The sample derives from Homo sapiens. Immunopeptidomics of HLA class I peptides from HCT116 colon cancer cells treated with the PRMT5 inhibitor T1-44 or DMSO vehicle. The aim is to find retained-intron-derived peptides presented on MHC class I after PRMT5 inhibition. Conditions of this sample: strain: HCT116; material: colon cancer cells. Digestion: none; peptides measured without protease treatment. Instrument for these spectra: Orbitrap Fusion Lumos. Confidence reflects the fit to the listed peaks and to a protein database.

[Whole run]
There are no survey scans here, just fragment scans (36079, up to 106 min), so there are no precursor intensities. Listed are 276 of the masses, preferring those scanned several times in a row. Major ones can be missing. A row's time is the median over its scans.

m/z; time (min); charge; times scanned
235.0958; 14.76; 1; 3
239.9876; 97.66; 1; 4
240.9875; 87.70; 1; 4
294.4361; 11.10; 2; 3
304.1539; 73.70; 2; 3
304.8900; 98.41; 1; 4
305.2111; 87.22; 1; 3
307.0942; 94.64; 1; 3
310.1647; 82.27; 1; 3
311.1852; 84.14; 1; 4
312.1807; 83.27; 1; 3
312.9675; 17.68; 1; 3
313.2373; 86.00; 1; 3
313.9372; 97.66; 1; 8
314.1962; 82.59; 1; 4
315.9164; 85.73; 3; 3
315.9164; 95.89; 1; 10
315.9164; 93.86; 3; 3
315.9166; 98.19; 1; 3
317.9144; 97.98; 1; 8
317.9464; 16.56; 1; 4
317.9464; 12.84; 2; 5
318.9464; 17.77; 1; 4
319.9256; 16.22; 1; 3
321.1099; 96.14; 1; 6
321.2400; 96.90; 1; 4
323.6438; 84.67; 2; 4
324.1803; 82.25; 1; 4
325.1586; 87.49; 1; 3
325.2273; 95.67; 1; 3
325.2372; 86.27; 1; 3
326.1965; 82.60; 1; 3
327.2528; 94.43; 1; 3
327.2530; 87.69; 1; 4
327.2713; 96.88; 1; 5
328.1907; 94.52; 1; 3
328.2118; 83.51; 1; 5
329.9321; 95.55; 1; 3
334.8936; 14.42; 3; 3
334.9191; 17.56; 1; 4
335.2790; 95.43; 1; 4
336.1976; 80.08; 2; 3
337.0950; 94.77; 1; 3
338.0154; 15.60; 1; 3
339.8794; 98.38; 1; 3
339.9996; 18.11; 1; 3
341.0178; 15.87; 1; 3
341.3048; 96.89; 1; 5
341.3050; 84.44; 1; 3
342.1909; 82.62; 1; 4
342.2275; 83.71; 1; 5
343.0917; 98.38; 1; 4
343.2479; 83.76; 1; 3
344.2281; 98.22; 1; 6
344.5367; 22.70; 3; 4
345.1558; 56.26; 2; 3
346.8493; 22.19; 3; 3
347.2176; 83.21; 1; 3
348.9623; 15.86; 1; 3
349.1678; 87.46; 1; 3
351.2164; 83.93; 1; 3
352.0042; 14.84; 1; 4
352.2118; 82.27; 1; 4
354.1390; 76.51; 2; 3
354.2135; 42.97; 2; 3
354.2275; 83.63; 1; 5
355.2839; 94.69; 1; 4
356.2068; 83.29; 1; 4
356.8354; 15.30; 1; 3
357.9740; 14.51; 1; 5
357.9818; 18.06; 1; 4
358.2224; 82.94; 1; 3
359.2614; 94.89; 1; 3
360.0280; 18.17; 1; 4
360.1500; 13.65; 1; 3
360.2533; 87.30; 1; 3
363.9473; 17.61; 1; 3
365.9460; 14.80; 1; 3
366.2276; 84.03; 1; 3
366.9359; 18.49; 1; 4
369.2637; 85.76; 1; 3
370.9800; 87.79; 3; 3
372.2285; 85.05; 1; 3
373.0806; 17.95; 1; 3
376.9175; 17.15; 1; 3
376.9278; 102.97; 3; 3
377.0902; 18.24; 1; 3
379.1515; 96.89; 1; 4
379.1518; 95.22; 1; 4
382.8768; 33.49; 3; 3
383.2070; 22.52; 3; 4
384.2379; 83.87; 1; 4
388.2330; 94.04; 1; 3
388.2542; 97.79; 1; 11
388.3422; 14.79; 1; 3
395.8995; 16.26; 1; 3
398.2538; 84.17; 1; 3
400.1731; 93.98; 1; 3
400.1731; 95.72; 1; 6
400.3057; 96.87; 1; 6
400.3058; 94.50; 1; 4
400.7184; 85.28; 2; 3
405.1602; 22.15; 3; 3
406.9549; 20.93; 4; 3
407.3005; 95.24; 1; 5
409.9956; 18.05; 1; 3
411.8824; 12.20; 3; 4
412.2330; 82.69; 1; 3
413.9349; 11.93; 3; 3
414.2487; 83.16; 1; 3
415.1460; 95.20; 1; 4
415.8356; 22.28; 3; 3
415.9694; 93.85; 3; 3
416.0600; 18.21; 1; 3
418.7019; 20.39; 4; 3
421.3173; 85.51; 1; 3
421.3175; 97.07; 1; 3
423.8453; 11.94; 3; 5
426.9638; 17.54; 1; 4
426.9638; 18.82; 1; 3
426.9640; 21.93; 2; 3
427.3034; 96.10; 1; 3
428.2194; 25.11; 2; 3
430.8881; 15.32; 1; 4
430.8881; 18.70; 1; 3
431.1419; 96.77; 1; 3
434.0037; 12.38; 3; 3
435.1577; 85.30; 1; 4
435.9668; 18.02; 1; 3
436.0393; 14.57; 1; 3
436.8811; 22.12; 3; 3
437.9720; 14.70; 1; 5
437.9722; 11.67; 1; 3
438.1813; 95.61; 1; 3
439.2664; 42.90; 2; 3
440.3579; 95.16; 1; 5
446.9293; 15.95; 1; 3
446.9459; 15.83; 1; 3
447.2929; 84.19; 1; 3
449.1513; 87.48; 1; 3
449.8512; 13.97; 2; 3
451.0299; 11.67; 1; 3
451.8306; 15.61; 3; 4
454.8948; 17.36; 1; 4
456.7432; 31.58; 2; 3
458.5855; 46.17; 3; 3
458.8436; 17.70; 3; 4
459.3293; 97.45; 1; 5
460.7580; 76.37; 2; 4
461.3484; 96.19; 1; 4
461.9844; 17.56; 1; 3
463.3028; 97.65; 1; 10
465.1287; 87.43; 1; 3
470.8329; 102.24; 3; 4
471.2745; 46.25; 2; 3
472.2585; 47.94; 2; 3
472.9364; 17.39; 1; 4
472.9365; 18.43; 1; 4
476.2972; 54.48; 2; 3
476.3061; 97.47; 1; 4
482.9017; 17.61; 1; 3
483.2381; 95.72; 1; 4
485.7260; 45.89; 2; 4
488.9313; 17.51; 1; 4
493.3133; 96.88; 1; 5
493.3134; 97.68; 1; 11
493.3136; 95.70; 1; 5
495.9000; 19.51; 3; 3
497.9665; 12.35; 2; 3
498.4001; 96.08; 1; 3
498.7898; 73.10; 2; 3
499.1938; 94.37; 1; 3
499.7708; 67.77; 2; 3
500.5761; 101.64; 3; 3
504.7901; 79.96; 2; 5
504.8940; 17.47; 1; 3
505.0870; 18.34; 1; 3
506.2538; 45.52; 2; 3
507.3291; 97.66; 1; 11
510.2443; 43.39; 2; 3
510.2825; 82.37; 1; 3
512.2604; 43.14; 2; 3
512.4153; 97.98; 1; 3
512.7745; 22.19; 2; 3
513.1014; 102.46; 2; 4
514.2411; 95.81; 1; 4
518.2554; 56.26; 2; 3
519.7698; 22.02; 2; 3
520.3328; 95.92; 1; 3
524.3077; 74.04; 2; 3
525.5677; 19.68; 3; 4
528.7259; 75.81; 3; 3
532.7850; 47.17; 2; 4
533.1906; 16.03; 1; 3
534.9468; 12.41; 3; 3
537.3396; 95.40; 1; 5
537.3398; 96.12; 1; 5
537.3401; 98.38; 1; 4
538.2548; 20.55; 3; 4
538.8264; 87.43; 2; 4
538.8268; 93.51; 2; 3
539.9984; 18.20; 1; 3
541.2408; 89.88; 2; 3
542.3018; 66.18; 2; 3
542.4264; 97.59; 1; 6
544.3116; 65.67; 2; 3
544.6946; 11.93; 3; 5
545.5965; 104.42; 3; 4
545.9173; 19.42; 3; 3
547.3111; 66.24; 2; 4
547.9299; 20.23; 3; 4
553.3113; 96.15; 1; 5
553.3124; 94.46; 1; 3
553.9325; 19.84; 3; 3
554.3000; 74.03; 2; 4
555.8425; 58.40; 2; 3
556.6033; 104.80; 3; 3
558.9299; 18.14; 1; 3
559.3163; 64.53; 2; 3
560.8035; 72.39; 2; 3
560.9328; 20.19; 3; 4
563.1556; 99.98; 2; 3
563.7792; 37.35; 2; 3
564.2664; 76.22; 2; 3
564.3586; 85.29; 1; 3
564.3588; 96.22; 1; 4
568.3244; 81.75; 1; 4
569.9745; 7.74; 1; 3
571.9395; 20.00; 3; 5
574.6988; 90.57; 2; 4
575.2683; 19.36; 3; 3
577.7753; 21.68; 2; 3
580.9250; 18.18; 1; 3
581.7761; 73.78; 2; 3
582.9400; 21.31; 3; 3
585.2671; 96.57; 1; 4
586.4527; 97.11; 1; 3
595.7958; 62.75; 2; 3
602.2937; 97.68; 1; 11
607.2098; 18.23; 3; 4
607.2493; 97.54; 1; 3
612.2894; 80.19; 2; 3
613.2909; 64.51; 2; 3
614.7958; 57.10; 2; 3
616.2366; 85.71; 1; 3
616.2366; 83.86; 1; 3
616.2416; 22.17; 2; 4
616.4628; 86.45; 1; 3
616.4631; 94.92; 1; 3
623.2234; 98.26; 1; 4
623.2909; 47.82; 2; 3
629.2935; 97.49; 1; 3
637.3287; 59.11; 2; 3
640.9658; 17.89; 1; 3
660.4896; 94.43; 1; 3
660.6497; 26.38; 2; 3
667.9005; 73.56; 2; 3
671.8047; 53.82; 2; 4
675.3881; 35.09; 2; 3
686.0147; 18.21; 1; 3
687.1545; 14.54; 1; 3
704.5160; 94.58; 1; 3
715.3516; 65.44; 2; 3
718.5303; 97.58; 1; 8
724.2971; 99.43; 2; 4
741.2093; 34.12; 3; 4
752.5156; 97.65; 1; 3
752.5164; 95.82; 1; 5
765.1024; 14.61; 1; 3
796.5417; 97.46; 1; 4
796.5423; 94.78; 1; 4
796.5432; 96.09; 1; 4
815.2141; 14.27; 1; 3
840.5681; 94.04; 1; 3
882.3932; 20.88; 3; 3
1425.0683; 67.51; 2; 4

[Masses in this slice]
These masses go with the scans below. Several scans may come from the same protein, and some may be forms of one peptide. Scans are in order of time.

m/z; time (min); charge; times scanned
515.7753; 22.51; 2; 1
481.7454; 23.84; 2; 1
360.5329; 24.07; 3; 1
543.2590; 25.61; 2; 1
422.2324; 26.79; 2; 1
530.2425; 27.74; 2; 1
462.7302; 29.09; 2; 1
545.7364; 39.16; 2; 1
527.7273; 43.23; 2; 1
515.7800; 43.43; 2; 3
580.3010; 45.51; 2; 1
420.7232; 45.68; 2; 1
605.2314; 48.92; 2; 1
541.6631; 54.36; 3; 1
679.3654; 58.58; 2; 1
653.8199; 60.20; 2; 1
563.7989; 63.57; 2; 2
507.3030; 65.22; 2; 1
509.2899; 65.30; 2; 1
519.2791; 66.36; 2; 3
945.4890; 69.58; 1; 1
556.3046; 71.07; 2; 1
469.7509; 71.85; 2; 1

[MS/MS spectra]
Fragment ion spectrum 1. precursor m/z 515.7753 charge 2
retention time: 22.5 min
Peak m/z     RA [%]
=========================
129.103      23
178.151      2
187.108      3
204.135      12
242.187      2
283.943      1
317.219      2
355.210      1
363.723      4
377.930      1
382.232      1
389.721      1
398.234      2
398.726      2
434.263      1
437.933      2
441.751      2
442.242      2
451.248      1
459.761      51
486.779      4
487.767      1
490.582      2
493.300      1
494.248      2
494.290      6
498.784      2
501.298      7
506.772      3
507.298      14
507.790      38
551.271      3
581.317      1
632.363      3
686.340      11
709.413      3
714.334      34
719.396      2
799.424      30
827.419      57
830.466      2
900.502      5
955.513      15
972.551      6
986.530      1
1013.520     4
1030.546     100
Matched peaks: 204.135: y2 +KG, 317.219: y3 +I, 830.466: y7, 494.248: b4, 551.271: b5 +G, 714.334: b6 +Y, 827.419: b7 +I, 955.513: b8 +K, 187.108: y2-NH3, 686.340: a6, 799.424: a7, 506.772: precursor-H2O^2+, 1030.546: precursor
Best match: AERHGYIKG
Certainty: 0.99

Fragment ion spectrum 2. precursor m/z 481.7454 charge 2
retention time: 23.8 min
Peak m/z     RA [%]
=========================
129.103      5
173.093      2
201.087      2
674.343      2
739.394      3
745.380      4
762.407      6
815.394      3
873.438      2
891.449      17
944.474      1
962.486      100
Matched peaks: 762.407: y7, 891.449: y8 +E, 201.087: b2 +AE, 873.438: b8, 674.343: y6-NH3, 745.380: y7-NH3, 173.093: a2, 962.486: precursor
Best match: AEASMRARA
Certainty: 0.90

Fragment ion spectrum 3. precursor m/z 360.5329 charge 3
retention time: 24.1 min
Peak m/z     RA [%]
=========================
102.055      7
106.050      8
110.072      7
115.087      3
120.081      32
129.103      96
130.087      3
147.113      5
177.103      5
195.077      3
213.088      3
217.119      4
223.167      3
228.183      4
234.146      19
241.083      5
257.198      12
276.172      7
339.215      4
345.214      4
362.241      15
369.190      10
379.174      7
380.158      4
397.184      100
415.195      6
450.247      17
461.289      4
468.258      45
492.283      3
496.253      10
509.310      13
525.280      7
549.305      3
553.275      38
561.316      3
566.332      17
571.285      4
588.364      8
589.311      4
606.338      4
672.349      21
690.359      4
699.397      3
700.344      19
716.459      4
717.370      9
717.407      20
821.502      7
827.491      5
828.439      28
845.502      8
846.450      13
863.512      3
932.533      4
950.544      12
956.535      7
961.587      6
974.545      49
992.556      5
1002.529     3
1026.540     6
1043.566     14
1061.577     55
Matched peaks: 106.050: y1 +S, 234.146: y2 +K, 362.241: y3 +K, 509.310: y4 +F, 566.332: y5 +G, 821.502: y7 +RV, 950.544: y8 +E, 415.195: b3 +EER, 571.285: b5 +VG, 846.450: b7 +FK, 974.545: b8 +K, 217.119: y2-NH3, 345.214: y3-NH3, 492.283: y4-NH3, 549.305: y5-NH3, 932.533: y8-H2O, 241.083: b2-H2O, 397.184: b3-H2O, 496.253: b4-H2O, 553.275: b5-H2O, 700.344: b6-H2O, 828.439: b7-H2O, 956.535: b8-H2O, 102.055: a1, 257.198: int. KK, 276.172: int. FK, 461.289: int. GFKK, 120.081: immonium F
Best match: EERVGFKKS
Certainty: 0.99

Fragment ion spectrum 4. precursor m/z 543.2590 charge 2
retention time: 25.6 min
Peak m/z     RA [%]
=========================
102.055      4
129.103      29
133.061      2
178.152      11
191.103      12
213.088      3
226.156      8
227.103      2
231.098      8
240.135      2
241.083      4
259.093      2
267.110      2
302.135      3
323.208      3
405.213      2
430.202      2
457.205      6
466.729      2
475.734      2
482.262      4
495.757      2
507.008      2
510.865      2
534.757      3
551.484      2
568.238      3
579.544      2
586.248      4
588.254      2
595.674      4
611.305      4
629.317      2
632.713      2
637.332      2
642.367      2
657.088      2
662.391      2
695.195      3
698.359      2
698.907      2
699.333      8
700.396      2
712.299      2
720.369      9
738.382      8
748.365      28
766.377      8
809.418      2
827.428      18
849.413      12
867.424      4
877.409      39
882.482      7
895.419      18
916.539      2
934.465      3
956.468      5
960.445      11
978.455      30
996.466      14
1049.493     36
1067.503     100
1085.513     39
Matched peaks: 191.103: y2 +TA, 457.205: y4 +HE, 586.248: y5 +E, 699.333: y6 +L, 827.428: y7 +K, 956.468: y8 +E, 259.093: b2 +EE, 629.317: b5 +KLE, 766.377: b6 +H, 895.419: b7 +E, 996.466: b8 +T, 302.135: y3-H2O, 568.238: y5-H2O, 809.418: y7-H2O, 405.213: y7-H2O^2+, 241.083: b2-H2O, 482.262: b4-H2O, 611.305: b5-H2O, 748.365: b6-H2O, 877.409: b7-H2O, 978.455: b8-H2O, 102.055: a1, 231.098: a2, 738.382: a6, 867.424: a7, 1085.513: precursor, 267.110: int. EH
Best match: EEKLEHETA
Certainty: 0.99

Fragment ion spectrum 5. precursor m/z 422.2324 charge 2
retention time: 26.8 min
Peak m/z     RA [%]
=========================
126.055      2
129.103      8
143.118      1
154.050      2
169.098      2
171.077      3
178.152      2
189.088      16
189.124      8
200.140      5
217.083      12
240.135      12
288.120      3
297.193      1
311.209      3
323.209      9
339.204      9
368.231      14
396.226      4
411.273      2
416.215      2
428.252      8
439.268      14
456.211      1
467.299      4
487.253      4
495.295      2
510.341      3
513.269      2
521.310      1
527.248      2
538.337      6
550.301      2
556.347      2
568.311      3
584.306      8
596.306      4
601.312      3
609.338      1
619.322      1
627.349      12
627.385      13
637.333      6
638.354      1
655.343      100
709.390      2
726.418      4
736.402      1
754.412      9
Matched peaks: 189.124: y2 +VA, 428.252: y5 +PAA, 556.347: y6 +K, 627.385: y7 +A, 217.083: b2 +SE, 288.120: b3 +A, 416.215: b4 +K, 513.269: b5 +P, 584.306: b6 +A, 655.343: b7 +A, 754.412: b8 +V, 637.333: b7-H2O, 736.402: b8-H2O, 189.088: a2, 627.349: a7, 726.418: a8, 169.098: int. PA, 200.140: int. AK, 240.135: int. PAA, 297.193: int. AKP, 339.204: int. PAAV, 368.231: int. AKPA
Best match: SEAKPAAVA
Certainty: 0.99

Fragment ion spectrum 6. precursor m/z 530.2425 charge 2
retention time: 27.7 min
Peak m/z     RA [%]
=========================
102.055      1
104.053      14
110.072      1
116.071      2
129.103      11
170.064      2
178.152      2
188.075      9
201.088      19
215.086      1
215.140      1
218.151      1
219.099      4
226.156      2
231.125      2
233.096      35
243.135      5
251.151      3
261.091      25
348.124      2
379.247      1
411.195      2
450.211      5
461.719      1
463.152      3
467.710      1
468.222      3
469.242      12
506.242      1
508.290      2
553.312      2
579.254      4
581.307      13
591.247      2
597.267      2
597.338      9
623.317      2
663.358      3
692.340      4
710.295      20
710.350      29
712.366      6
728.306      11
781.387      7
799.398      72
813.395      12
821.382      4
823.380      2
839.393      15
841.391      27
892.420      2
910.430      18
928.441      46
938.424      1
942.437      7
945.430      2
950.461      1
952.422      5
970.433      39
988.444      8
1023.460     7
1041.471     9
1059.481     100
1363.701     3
Matched peaks: 219.099: y2 +EA, 469.242: y4 +HL, 597.338: y5 +K, 712.366: y6 +D, 799.398: y7 +S, 928.441: y8 +E, 261.091: b2 +ME, 348.124: b3 +S, 463.152: b4 +D, 591.247: b5 +K, 728.306: b6 +H, 841.391: b7 +L, 970.433: b8 +E, 201.088: y2-H2O, 781.387: y7-H2O, 910.430: y8-H2O, 710.295: b6-H2O, 823.380: b7-H2O, 952.422: b8-H2O, 233.096: a2, 813.395: a7, 942.437: a8, 1059.481: precursor, 215.140: int. LE-CO, 243.135: int. LE, 251.151: int. HL, 379.247: int. KHL, 468.222: int. SDKH, 508.290: int. KHLE, 102.055: immonium E, 104.053: immonium M, 110.072: immonium H
Best match: MESDKHLEA
Certainty: 0.99

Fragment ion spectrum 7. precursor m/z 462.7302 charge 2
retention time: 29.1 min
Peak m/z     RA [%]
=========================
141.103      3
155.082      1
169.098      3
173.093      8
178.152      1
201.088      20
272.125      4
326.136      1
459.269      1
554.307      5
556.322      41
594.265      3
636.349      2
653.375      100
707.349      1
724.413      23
Matched peaks: 201.088: b2 +AE, 594.265: b6, 707.349: b7 +L, 173.093: a2
Best match: AEHNAALQA
Certainty: 0.90

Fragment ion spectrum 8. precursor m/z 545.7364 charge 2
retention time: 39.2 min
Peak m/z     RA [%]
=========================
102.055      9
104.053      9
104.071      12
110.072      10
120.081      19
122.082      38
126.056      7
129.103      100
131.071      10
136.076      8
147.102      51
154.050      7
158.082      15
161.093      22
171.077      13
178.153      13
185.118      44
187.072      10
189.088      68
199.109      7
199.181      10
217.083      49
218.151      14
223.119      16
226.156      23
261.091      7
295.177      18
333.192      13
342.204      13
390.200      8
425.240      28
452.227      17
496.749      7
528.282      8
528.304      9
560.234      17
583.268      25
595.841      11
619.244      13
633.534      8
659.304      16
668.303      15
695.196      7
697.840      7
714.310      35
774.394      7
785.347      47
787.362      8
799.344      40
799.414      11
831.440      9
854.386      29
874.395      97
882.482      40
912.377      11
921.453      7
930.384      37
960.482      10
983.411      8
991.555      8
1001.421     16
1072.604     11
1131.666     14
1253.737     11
Matched peaks: 161.093: y2 +AA, 560.234: y5 +HMM, 659.304: y6 +V, 787.362: y7 +Q, 874.395: y8 +S, 217.083: b2 +SE, 668.303: b6, 799.344: b7 +M, 930.384: b8 +M, 1001.421: b9 +A, 912.377: b8-H2O, 983.411: b9-H2O, 189.088: a2, 452.227: int. SQVH, 102.055: immonium E, 104.053: immonium M, 110.072: immonium H
Best match: SESQVHMMAA
Certainty: 0.99

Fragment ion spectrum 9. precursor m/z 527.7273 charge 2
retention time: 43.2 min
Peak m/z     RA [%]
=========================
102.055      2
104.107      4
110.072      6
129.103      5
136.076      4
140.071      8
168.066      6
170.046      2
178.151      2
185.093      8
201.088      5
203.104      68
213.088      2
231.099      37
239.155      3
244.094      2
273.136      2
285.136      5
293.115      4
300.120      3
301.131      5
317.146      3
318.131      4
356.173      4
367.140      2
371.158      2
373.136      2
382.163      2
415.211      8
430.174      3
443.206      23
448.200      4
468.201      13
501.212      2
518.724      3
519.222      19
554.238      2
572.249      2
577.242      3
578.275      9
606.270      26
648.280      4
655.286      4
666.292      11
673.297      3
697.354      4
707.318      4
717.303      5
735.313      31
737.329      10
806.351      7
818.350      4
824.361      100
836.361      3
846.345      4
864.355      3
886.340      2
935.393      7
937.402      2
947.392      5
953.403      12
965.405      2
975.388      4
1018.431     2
Matched peaks: 382.163: y3 +YEA, 519.222: y4 +H, 666.292: y5 +F, 737.329: y6 +A, 824.361: y7 +S, 953.403: y8 +E, 231.099: b2 +TE, 318.131: b3 +S, 673.297: b6 +AFH, 836.361: b7 +Y, 965.405: b8 +E, 201.088: y2-H2O, 501.212: y4-H2O, 648.280: y5-H2O, 806.351: y7-H2O, 935.393: y8-H2O, 468.201: y8-H2O^2+, 213.088: b2-H2O, 300.120: b3-H2O, 371.158: b4-H2O, 655.286: b6-H2O, 818.350: b7-H2O, 947.392: b8-H2O, 203.104: a2, 518.724: precursor-H2O^2+, 273.136: int. HY-CO, 285.136: int. FH, 293.115: int. YE, 301.131: int. HY, 356.173: int. AFH, 430.174: int. HYE, 443.206: int. SAFH, 448.200: int. FHY, 577.242: int. FHYE, 102.055: immonium E, 110.072: immonium H, 136.076: immonium Y
Best match: TESAFHYEA
Certainty: 0.99

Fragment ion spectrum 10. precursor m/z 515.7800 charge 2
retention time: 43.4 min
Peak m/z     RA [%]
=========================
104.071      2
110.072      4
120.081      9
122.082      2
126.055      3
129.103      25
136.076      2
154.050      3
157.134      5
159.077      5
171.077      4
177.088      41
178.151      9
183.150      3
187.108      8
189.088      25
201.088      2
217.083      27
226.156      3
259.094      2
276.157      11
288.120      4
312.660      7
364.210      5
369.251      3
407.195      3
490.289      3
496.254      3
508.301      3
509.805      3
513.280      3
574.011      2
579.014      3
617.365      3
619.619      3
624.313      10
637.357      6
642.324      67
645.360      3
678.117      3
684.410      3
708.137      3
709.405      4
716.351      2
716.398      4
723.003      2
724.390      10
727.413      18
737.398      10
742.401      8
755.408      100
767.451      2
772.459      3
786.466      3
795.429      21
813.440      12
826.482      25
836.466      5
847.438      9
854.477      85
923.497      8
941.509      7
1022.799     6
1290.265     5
Matched peaks: 177.088: y2 +SA, 276.157: y3 +V, 259.094: b2 +EE, 642.324: b5 +RVQ, 755.408: b6 +I, 854.477: b7 +V, 941.509: b8 +S, 159.077: y2-H2O, 496.254: b4-H2O, 624.313: b5-H2O, 312.660: b5-H2O^2+, 737.398: b6-H2O, 836.466: b7-H2O, 923.497: b8-H2O, 727.413: a6, 826.482: a7, 187.108: int. VS, 513.280: int. ERVQ
Best match: EERVQIVSA
Certainty: 0.99

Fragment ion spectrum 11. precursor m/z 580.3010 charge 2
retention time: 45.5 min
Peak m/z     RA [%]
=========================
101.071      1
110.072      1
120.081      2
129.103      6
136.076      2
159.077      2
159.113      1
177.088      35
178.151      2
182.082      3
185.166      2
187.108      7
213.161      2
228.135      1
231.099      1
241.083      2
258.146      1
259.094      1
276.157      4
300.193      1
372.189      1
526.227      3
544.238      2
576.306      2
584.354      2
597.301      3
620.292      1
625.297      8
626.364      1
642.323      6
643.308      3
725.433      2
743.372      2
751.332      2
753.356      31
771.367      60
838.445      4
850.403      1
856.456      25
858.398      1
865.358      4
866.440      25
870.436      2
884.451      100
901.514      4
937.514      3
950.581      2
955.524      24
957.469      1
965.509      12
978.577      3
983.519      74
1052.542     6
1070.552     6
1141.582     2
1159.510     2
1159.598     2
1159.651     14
Compared with scan 10, this peptide measures about 129.04 Da heavier. The peaks in common include that scan's b2, y2 and y3. Moved by the same mass: that scan's b5 to 771.367 (b6 here), b6 to 884.451 (b7 here), b7 to 983.519 (b8 here), b8 to 1070.552 (b9 here).
Matched peaks: 177.088: y2 +SA, 276.157: y3 +V, 901.514: y8, 259.094: b2 +EE, 544.238: b4 +ER, 643.308: b5 +V, 771.367: b6 +Q, 884.451: b7 +I, 983.519: b8 +V, 1070.552: b9 +S, 159.077: y2-H2O, 258.146: y3-H2O, 241.083: b2-H2O, 526.227: b4-H2O, 625.297: b5-H2O, 753.356: b6-H2O, 866.440: b7-H2O, 965.509: b8-H2O, 1052.542: b9-H2O, 231.099: a2, 743.372: a6, 856.456: a7, 955.524: a8, 1159.598: precursor, 159.113: int. VS-CO, 185.166: int. IV-CO, 187.108: int. VS, 213.161: int. IV, 228.135: int. VQ, 300.193: int. IVS, 101.071: immonium Q
Best match: EEERVQIVSA
Certainty: 0.99

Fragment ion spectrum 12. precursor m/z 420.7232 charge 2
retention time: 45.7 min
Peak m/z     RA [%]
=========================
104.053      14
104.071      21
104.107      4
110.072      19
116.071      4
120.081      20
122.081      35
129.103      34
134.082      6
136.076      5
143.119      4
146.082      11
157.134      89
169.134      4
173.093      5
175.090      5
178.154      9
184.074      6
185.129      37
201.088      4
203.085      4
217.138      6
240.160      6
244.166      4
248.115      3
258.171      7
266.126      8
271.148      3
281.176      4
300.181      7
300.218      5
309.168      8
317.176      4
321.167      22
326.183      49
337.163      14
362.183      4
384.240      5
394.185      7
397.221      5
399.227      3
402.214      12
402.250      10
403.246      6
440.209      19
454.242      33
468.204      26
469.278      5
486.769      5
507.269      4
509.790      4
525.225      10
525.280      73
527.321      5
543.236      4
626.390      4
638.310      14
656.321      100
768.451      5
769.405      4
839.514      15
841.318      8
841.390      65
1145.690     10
Matched peaks: 326.183: y3 +HGL, 397.221: y4 +A, 454.242: y5 +G, 525.280: y6 +A, 656.321: y7 +M, 769.405: y8 +L, 185.129: b2 +AL, 157.134: a2, 175.090: int. MA-CO, 203.085: int. MA, 266.126: int. GAH, 337.163: int. AGAH, 104.053: immonium M, 110.072: immonium H
Best match: ALMAGAHGL
Certainty: 0.99

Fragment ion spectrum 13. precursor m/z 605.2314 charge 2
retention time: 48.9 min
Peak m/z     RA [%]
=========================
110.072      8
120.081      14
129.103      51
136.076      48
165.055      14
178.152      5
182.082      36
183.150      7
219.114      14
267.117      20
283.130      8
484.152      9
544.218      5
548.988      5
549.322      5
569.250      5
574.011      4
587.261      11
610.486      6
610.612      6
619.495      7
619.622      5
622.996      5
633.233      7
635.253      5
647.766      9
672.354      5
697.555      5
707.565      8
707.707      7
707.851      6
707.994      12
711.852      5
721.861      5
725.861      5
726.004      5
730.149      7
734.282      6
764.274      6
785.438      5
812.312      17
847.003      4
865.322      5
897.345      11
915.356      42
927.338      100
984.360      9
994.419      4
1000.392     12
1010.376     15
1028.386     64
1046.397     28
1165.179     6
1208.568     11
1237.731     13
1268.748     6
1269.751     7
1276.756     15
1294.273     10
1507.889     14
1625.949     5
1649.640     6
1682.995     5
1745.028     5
Matched peaks: 182.082: y1 +Y, 283.130: y2 +T, 915.356: y7, 1046.397: y8 +M, 812.312: b6, 927.338: b7 +D, 1028.386: b8 +T, 897.345: y7-H2O, 1010.376: b8-H2O, 267.117: a2, 1000.392: a8, 136.076: immonium Y
Best match: YMDRMDDTY
Certainty: 0.99

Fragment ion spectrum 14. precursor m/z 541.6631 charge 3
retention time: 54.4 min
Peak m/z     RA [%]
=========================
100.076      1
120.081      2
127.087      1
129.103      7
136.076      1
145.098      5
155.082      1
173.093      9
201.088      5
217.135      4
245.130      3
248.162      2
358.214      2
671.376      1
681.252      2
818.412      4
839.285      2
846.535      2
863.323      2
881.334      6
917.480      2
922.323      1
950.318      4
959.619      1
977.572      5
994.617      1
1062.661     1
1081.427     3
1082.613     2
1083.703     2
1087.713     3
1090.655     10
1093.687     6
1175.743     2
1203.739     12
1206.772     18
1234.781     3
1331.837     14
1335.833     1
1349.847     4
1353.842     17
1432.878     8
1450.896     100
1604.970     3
Matched peaks: 248.162: y2 +KT, 994.617: y8, 1093.687: y9 +V, 1206.772: y10 +L, 1353.842: y11 +F, 1450.896: y12 +P, 173.093: b2 +AT, 1335.833: y11-H2O, 1432.878: y12-H2O, 155.082: b2-H2O, 145.098: a2, 217.135: int. PF-CO, 245.130: int. PF, 358.214: int. PFL, 120.081: immonium F
Best match: ATPFLVVRHQLLKT
Certainty: 0.90

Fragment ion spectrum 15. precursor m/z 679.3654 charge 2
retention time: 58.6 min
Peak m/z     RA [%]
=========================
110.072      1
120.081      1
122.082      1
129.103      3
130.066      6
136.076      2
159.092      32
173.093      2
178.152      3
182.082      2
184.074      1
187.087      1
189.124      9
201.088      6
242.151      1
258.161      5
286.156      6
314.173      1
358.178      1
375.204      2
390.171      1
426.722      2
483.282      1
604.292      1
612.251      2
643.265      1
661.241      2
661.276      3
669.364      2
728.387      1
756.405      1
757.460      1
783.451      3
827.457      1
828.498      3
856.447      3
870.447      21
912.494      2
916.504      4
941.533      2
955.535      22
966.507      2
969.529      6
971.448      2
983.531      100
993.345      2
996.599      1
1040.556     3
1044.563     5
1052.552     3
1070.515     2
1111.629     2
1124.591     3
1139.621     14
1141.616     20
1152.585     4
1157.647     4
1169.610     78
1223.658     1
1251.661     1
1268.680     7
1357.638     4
Matched peaks: 189.124: y2 +VA, 375.204: y3 +W, 916.504: y8, 1044.563: y9 +Q, 1157.647: y10 +L, 201.088: b2 +AE, 314.173: b3 +L, 669.364: b6 +QAR, 756.405: b7 +S, 870.447: b8 +N, 983.531: b9 +I, 1169.610: b10 +W, 1268.680: b11 +V, 827.457: y7-H2O, 426.722: b8-H2O^2+, 966.507: b9-NH3, 1152.585: b10-NH3, 1251.661: b11-NH3, 173.093: a2, 955.535: a9, 1141.616: a10, 242.151: int. LQ, 258.161: int. WV-CO, 286.156: int. WV, 159.092: immonium W
Best match: AELQARSNIWVA
Certainty: 0.99

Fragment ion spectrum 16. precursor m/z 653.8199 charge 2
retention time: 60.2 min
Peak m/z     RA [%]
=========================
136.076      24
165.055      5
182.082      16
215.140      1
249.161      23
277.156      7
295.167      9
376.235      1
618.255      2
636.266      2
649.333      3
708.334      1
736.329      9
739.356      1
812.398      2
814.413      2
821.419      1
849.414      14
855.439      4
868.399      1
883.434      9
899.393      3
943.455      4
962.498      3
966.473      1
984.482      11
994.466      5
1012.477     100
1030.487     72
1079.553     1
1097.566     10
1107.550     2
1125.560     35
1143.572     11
Matched peaks: 182.082: y1 +Y, 295.167: y2 +L, 814.413: y6, 943.455: y7 +E, 1030.487: y8 +S, 1143.572: y9 +L, 277.156: b2 +YL, 649.333: b5 +SER, 812.398: b6 +Y, 883.434: b7 +A, 1012.477: b8 +E, 1125.560: b9 +L, 994.466: b8-H2O, 1107.550: b9-H2O, 249.161: a2, 855.439: a7, 984.482: a8, 1097.566: a9, 136.076: immonium Y
Best match: YLSERYAELY
Certainty: 0.99

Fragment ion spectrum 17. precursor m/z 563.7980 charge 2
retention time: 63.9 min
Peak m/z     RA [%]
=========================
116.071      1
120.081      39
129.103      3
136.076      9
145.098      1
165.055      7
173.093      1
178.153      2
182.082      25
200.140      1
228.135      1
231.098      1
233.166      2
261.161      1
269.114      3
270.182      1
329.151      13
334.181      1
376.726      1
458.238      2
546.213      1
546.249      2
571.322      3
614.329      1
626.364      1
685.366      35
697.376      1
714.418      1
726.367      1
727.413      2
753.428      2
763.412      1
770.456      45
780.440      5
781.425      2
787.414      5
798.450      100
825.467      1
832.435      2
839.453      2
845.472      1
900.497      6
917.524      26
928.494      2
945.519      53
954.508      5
Matched peaks: 182.082: y1 +Y, 329.151: y2 +F, 825.467: y6, 954.508: y7 +E, 173.093: b2 +AT, 458.238: b4 +ER, 571.322: b5 +I, 685.366: b6 +N, 798.450: b7 +L, 945.519: b8 +F, 334.181: b6-H2O^2+, 780.440: b7-H2O, 781.425: b7-NH3, 928.494: b8-NH3, 145.098: a2, 770.456: a7, 917.524: a8, 200.140: int. IN-CO, 228.135: int. IN, 231.098: int. TE, 233.166: int. LF-CO, 261.161: int. LF, 120.081: immonium F, 136.076: immonium Y
Best match: ATERINLFY
Certainty: 0.99

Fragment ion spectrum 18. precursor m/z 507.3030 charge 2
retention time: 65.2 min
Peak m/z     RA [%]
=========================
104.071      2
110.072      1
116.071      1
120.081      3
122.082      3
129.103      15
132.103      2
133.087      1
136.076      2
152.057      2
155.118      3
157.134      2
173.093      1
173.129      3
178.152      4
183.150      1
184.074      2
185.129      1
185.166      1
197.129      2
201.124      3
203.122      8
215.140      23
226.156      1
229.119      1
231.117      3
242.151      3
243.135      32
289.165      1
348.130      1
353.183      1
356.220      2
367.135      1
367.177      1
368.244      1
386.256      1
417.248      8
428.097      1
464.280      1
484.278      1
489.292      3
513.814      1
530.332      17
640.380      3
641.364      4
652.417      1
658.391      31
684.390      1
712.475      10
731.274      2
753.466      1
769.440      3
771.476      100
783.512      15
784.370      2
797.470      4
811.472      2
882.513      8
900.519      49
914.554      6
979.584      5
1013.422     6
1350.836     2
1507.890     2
Matched peaks: 132.103: y1 +L, 417.248: y3 +RE, 530.332: y4 +I, 658.391: y5 +Q, 771.476: y6 +L, 900.519: y7 +E, 243.135: b2 +IE, 356.220: b3 +L, 484.278: b4 +Q, 753.466: b6 +IR, 882.513: b7 +E, 640.380: y5-H2O, 641.364: y5-NH3, 215.140: a2, 242.151: int. LQ
Best match: IELQIREL
Certainty: 0.99
Probable co-eluting peptide: VMAPRTLLL, charge 2, m/z 507.31; its peaks: 231.117: b2, 712.475: y6, 769.440: b7, 783.512: y7, 914.554: y8

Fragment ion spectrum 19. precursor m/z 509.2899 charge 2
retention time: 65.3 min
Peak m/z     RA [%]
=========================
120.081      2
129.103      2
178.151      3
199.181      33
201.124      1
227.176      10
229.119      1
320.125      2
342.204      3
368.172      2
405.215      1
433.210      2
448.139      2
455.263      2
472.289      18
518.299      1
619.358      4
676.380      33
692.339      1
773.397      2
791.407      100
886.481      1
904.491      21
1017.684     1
Matched peaks: 472.289: y4, 619.358: y5 +F, 676.380: y6 +G, 791.407: y7 +D, 904.491: y8 +L, 227.176: b2 +LL, 342.204: b3 +D, 201.124: y2-H2O, 455.263: y4-NH3, 773.397: y7-H2O, 886.481: y8-H2O, 199.181: a2, 229.119: int. LD, 320.125: int. DGF, 433.210: int. LDGF, 120.081: immonium F
Best match: LLDGFPRTV
Certainty: 0.99

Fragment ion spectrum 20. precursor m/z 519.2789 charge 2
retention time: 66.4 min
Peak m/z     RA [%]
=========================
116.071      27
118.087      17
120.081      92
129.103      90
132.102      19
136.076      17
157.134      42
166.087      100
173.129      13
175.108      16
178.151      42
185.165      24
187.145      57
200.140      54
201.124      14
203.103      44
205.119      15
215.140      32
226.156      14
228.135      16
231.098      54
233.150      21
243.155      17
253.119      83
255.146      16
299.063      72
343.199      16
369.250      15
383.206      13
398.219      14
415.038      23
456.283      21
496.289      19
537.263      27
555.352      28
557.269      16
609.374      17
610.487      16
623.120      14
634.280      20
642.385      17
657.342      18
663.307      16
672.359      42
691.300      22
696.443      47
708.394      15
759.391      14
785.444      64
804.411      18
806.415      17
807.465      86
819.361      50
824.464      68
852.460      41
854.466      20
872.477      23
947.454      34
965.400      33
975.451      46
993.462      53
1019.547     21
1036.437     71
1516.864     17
Matched peaks: 166.087: y1 +F, 253.119: y2 +S, 708.394: y6, 807.465: y7 +V, 231.098: b2 +TE, 672.359: b6, 785.444: b7 +I, 872.477: b8 +S, 854.466: b8-H2O, 203.103: a2, 343.199: int. KVD, 456.283: int. EVKV, 120.081: immonium F
Best match: TEVKVDISF
Certainty: 0.99

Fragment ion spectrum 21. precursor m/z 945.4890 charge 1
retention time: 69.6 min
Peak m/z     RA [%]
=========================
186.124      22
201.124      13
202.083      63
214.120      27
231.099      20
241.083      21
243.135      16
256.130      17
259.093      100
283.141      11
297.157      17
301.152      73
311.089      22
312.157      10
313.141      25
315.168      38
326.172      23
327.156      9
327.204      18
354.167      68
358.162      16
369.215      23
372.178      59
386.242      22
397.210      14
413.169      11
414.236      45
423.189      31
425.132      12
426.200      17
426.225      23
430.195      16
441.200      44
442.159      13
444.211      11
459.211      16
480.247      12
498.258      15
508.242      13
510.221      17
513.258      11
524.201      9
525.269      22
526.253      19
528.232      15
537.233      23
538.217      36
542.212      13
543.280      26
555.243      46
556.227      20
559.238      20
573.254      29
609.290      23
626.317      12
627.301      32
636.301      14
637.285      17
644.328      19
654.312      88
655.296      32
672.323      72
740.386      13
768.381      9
Matched peaks: 259.093: b2 +EE, 372.178: b3 +L, 459.211: b4 +S, 573.254: b5 +N, 672.323: b6 +V, 441.200: b4-H2O, 555.243: b5-H2O, 556.227: b5-NH3, 654.312: b6-H2O, 655.296: b6-NH3, 768.381: b7-NH3, 231.099: a2, 644.328: a6, 283.141: int. SNV-H2O, 297.157: int. LSN-H2O, 301.152: int. SNV, 315.168: int. LSN, 327.204: int. NVL, 414.236: int. LSNV, 444.211: int. ELSN
Best match: EELSNVLAA
Certainty: 0.99

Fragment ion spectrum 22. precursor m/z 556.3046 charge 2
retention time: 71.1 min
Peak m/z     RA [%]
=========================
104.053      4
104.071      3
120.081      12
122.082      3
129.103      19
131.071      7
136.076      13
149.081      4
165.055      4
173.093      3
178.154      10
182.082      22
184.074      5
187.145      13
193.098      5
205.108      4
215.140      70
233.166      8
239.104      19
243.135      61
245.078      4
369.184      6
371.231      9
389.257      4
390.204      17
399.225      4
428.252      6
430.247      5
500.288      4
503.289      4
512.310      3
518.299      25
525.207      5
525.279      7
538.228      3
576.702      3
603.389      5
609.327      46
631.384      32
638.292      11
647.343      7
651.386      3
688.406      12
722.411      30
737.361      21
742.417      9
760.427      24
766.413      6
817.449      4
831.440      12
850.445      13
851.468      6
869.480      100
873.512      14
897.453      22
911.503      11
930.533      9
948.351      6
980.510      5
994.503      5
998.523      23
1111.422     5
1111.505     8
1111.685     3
Matched peaks: 182.082: y1 +Y, 239.104: y2 +G, 609.327: y5 +KEI, 722.411: y6 +I, 869.480: y7 +F, 998.523: y8 +E, 243.135: b2 +LE, 390.204: b3 +F, 503.289: b4 +I, 631.384: b5 +K, 760.427: b6 +E, 873.512: b7 +I, 930.533: b8 +G, 851.468: y7-H2O, 980.510: y8-H2O, 742.417: b6-H2O, 428.252: b7-H2O^2+, 215.140: a2, 603.389: a5, 371.231: int. IKE, 389.257: int. FIK, 518.299: int. EFIK, 120.081: immonium F, 136.076: immonium Y
Best match: LEFIKEIGY
Certainty: 0.99

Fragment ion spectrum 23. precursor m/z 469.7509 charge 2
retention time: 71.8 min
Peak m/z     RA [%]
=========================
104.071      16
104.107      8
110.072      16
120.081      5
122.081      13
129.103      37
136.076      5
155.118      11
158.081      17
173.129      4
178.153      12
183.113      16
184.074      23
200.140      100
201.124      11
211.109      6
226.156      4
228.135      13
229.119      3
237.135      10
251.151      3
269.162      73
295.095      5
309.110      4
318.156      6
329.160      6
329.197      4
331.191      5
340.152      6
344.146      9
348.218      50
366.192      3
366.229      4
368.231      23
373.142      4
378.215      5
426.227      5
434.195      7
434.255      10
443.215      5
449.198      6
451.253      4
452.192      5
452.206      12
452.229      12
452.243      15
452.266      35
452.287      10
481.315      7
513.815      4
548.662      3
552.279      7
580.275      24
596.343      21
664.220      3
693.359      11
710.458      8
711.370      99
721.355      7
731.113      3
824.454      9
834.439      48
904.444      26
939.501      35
Matched peaks: 269.162: y2 +HI, 368.231: y3 +V, 481.315: y4 +I, 596.343: y5 +D, 711.370: y6 +D, 824.454: y7 +L, 228.135: b2 +NL, 251.151: y2-H2O, 693.359: y6-H2O, 211.109: b2-NH3, 200.140: a2, 344.146: int. LDD, 443.215: int. DDIV, 110.072: immonium H
Best match: NLDDIVHI
Certainty: 0.99

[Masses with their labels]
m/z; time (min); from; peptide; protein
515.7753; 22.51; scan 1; AERHGYIKG; RPL8
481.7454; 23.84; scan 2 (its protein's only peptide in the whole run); AEASMRARA; MAGEF1 (rests on one peptide)
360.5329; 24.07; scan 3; EERVGFKKS; LZTR1
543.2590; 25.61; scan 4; EEKLEHETA; AKAP12
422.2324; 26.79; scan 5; SEAKPAAVA; TLN1
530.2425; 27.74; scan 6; MESDKHLEA; NUP98
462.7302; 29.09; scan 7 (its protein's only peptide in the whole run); AEHNAALQA; XXYLT1 (rests on one peptide)
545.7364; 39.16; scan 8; SESQVHMMAA; AKAP12
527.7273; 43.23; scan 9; TESAFHYEA; ITGB4
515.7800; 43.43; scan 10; EERVQIVSA; ZNFX1
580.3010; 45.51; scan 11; EEERVQIVSA; ZNFX1
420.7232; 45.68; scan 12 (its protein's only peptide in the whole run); ALMAGAHGL; SLC2A6 (rests on one peptide)
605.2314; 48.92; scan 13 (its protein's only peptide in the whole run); YMDRMDDTY; MCOLN3 (rests on one peptide)
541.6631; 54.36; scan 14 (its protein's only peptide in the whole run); ATPFLVVRHQLLKT; COX7C (rests on one peptide)
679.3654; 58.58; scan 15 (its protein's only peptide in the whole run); AELQARSNIWVA; AIFM1 (rests on one peptide)
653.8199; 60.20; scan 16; YLSERYAELY; IER5L
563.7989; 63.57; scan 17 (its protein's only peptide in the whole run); ATERINLFY; MYH15 (rests on one peptide)
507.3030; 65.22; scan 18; IELQIREL; DNM1L
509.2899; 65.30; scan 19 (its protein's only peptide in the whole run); LLDGFPRTV; AK2 (rests on one peptide)
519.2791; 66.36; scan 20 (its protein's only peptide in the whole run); TEVKVDISF; TENT4B (or a close relative) (rests on one peptide)
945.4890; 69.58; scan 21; EELSNVLAA; RPL36
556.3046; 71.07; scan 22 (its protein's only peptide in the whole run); LEFIKEIGY; RFC2 (rests on one peptide)
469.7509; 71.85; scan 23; NLDDIVHI; NUP98

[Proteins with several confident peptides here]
- Scans 4 and 8: 2 peptides of A-kinase anchor protein 12 (AKAP12, Q02952). These scans cover residues 885-894 and 1355-1363 of its 1782 residues.
- Scans 6 and 23: 2 peptides of Nuclear pore complex protein Nup98-Nup96 (NUP98, P52948). These scans cover residues 787-794 and 1626-1634 of its 1817 residues.
- Scans 10 and 11: 2 peptides of NFX1-type zinc finger-containing protein 1 (ZNFX1, Q9P2E3). These scans cover residues 1829-1838 of its 1918 residues.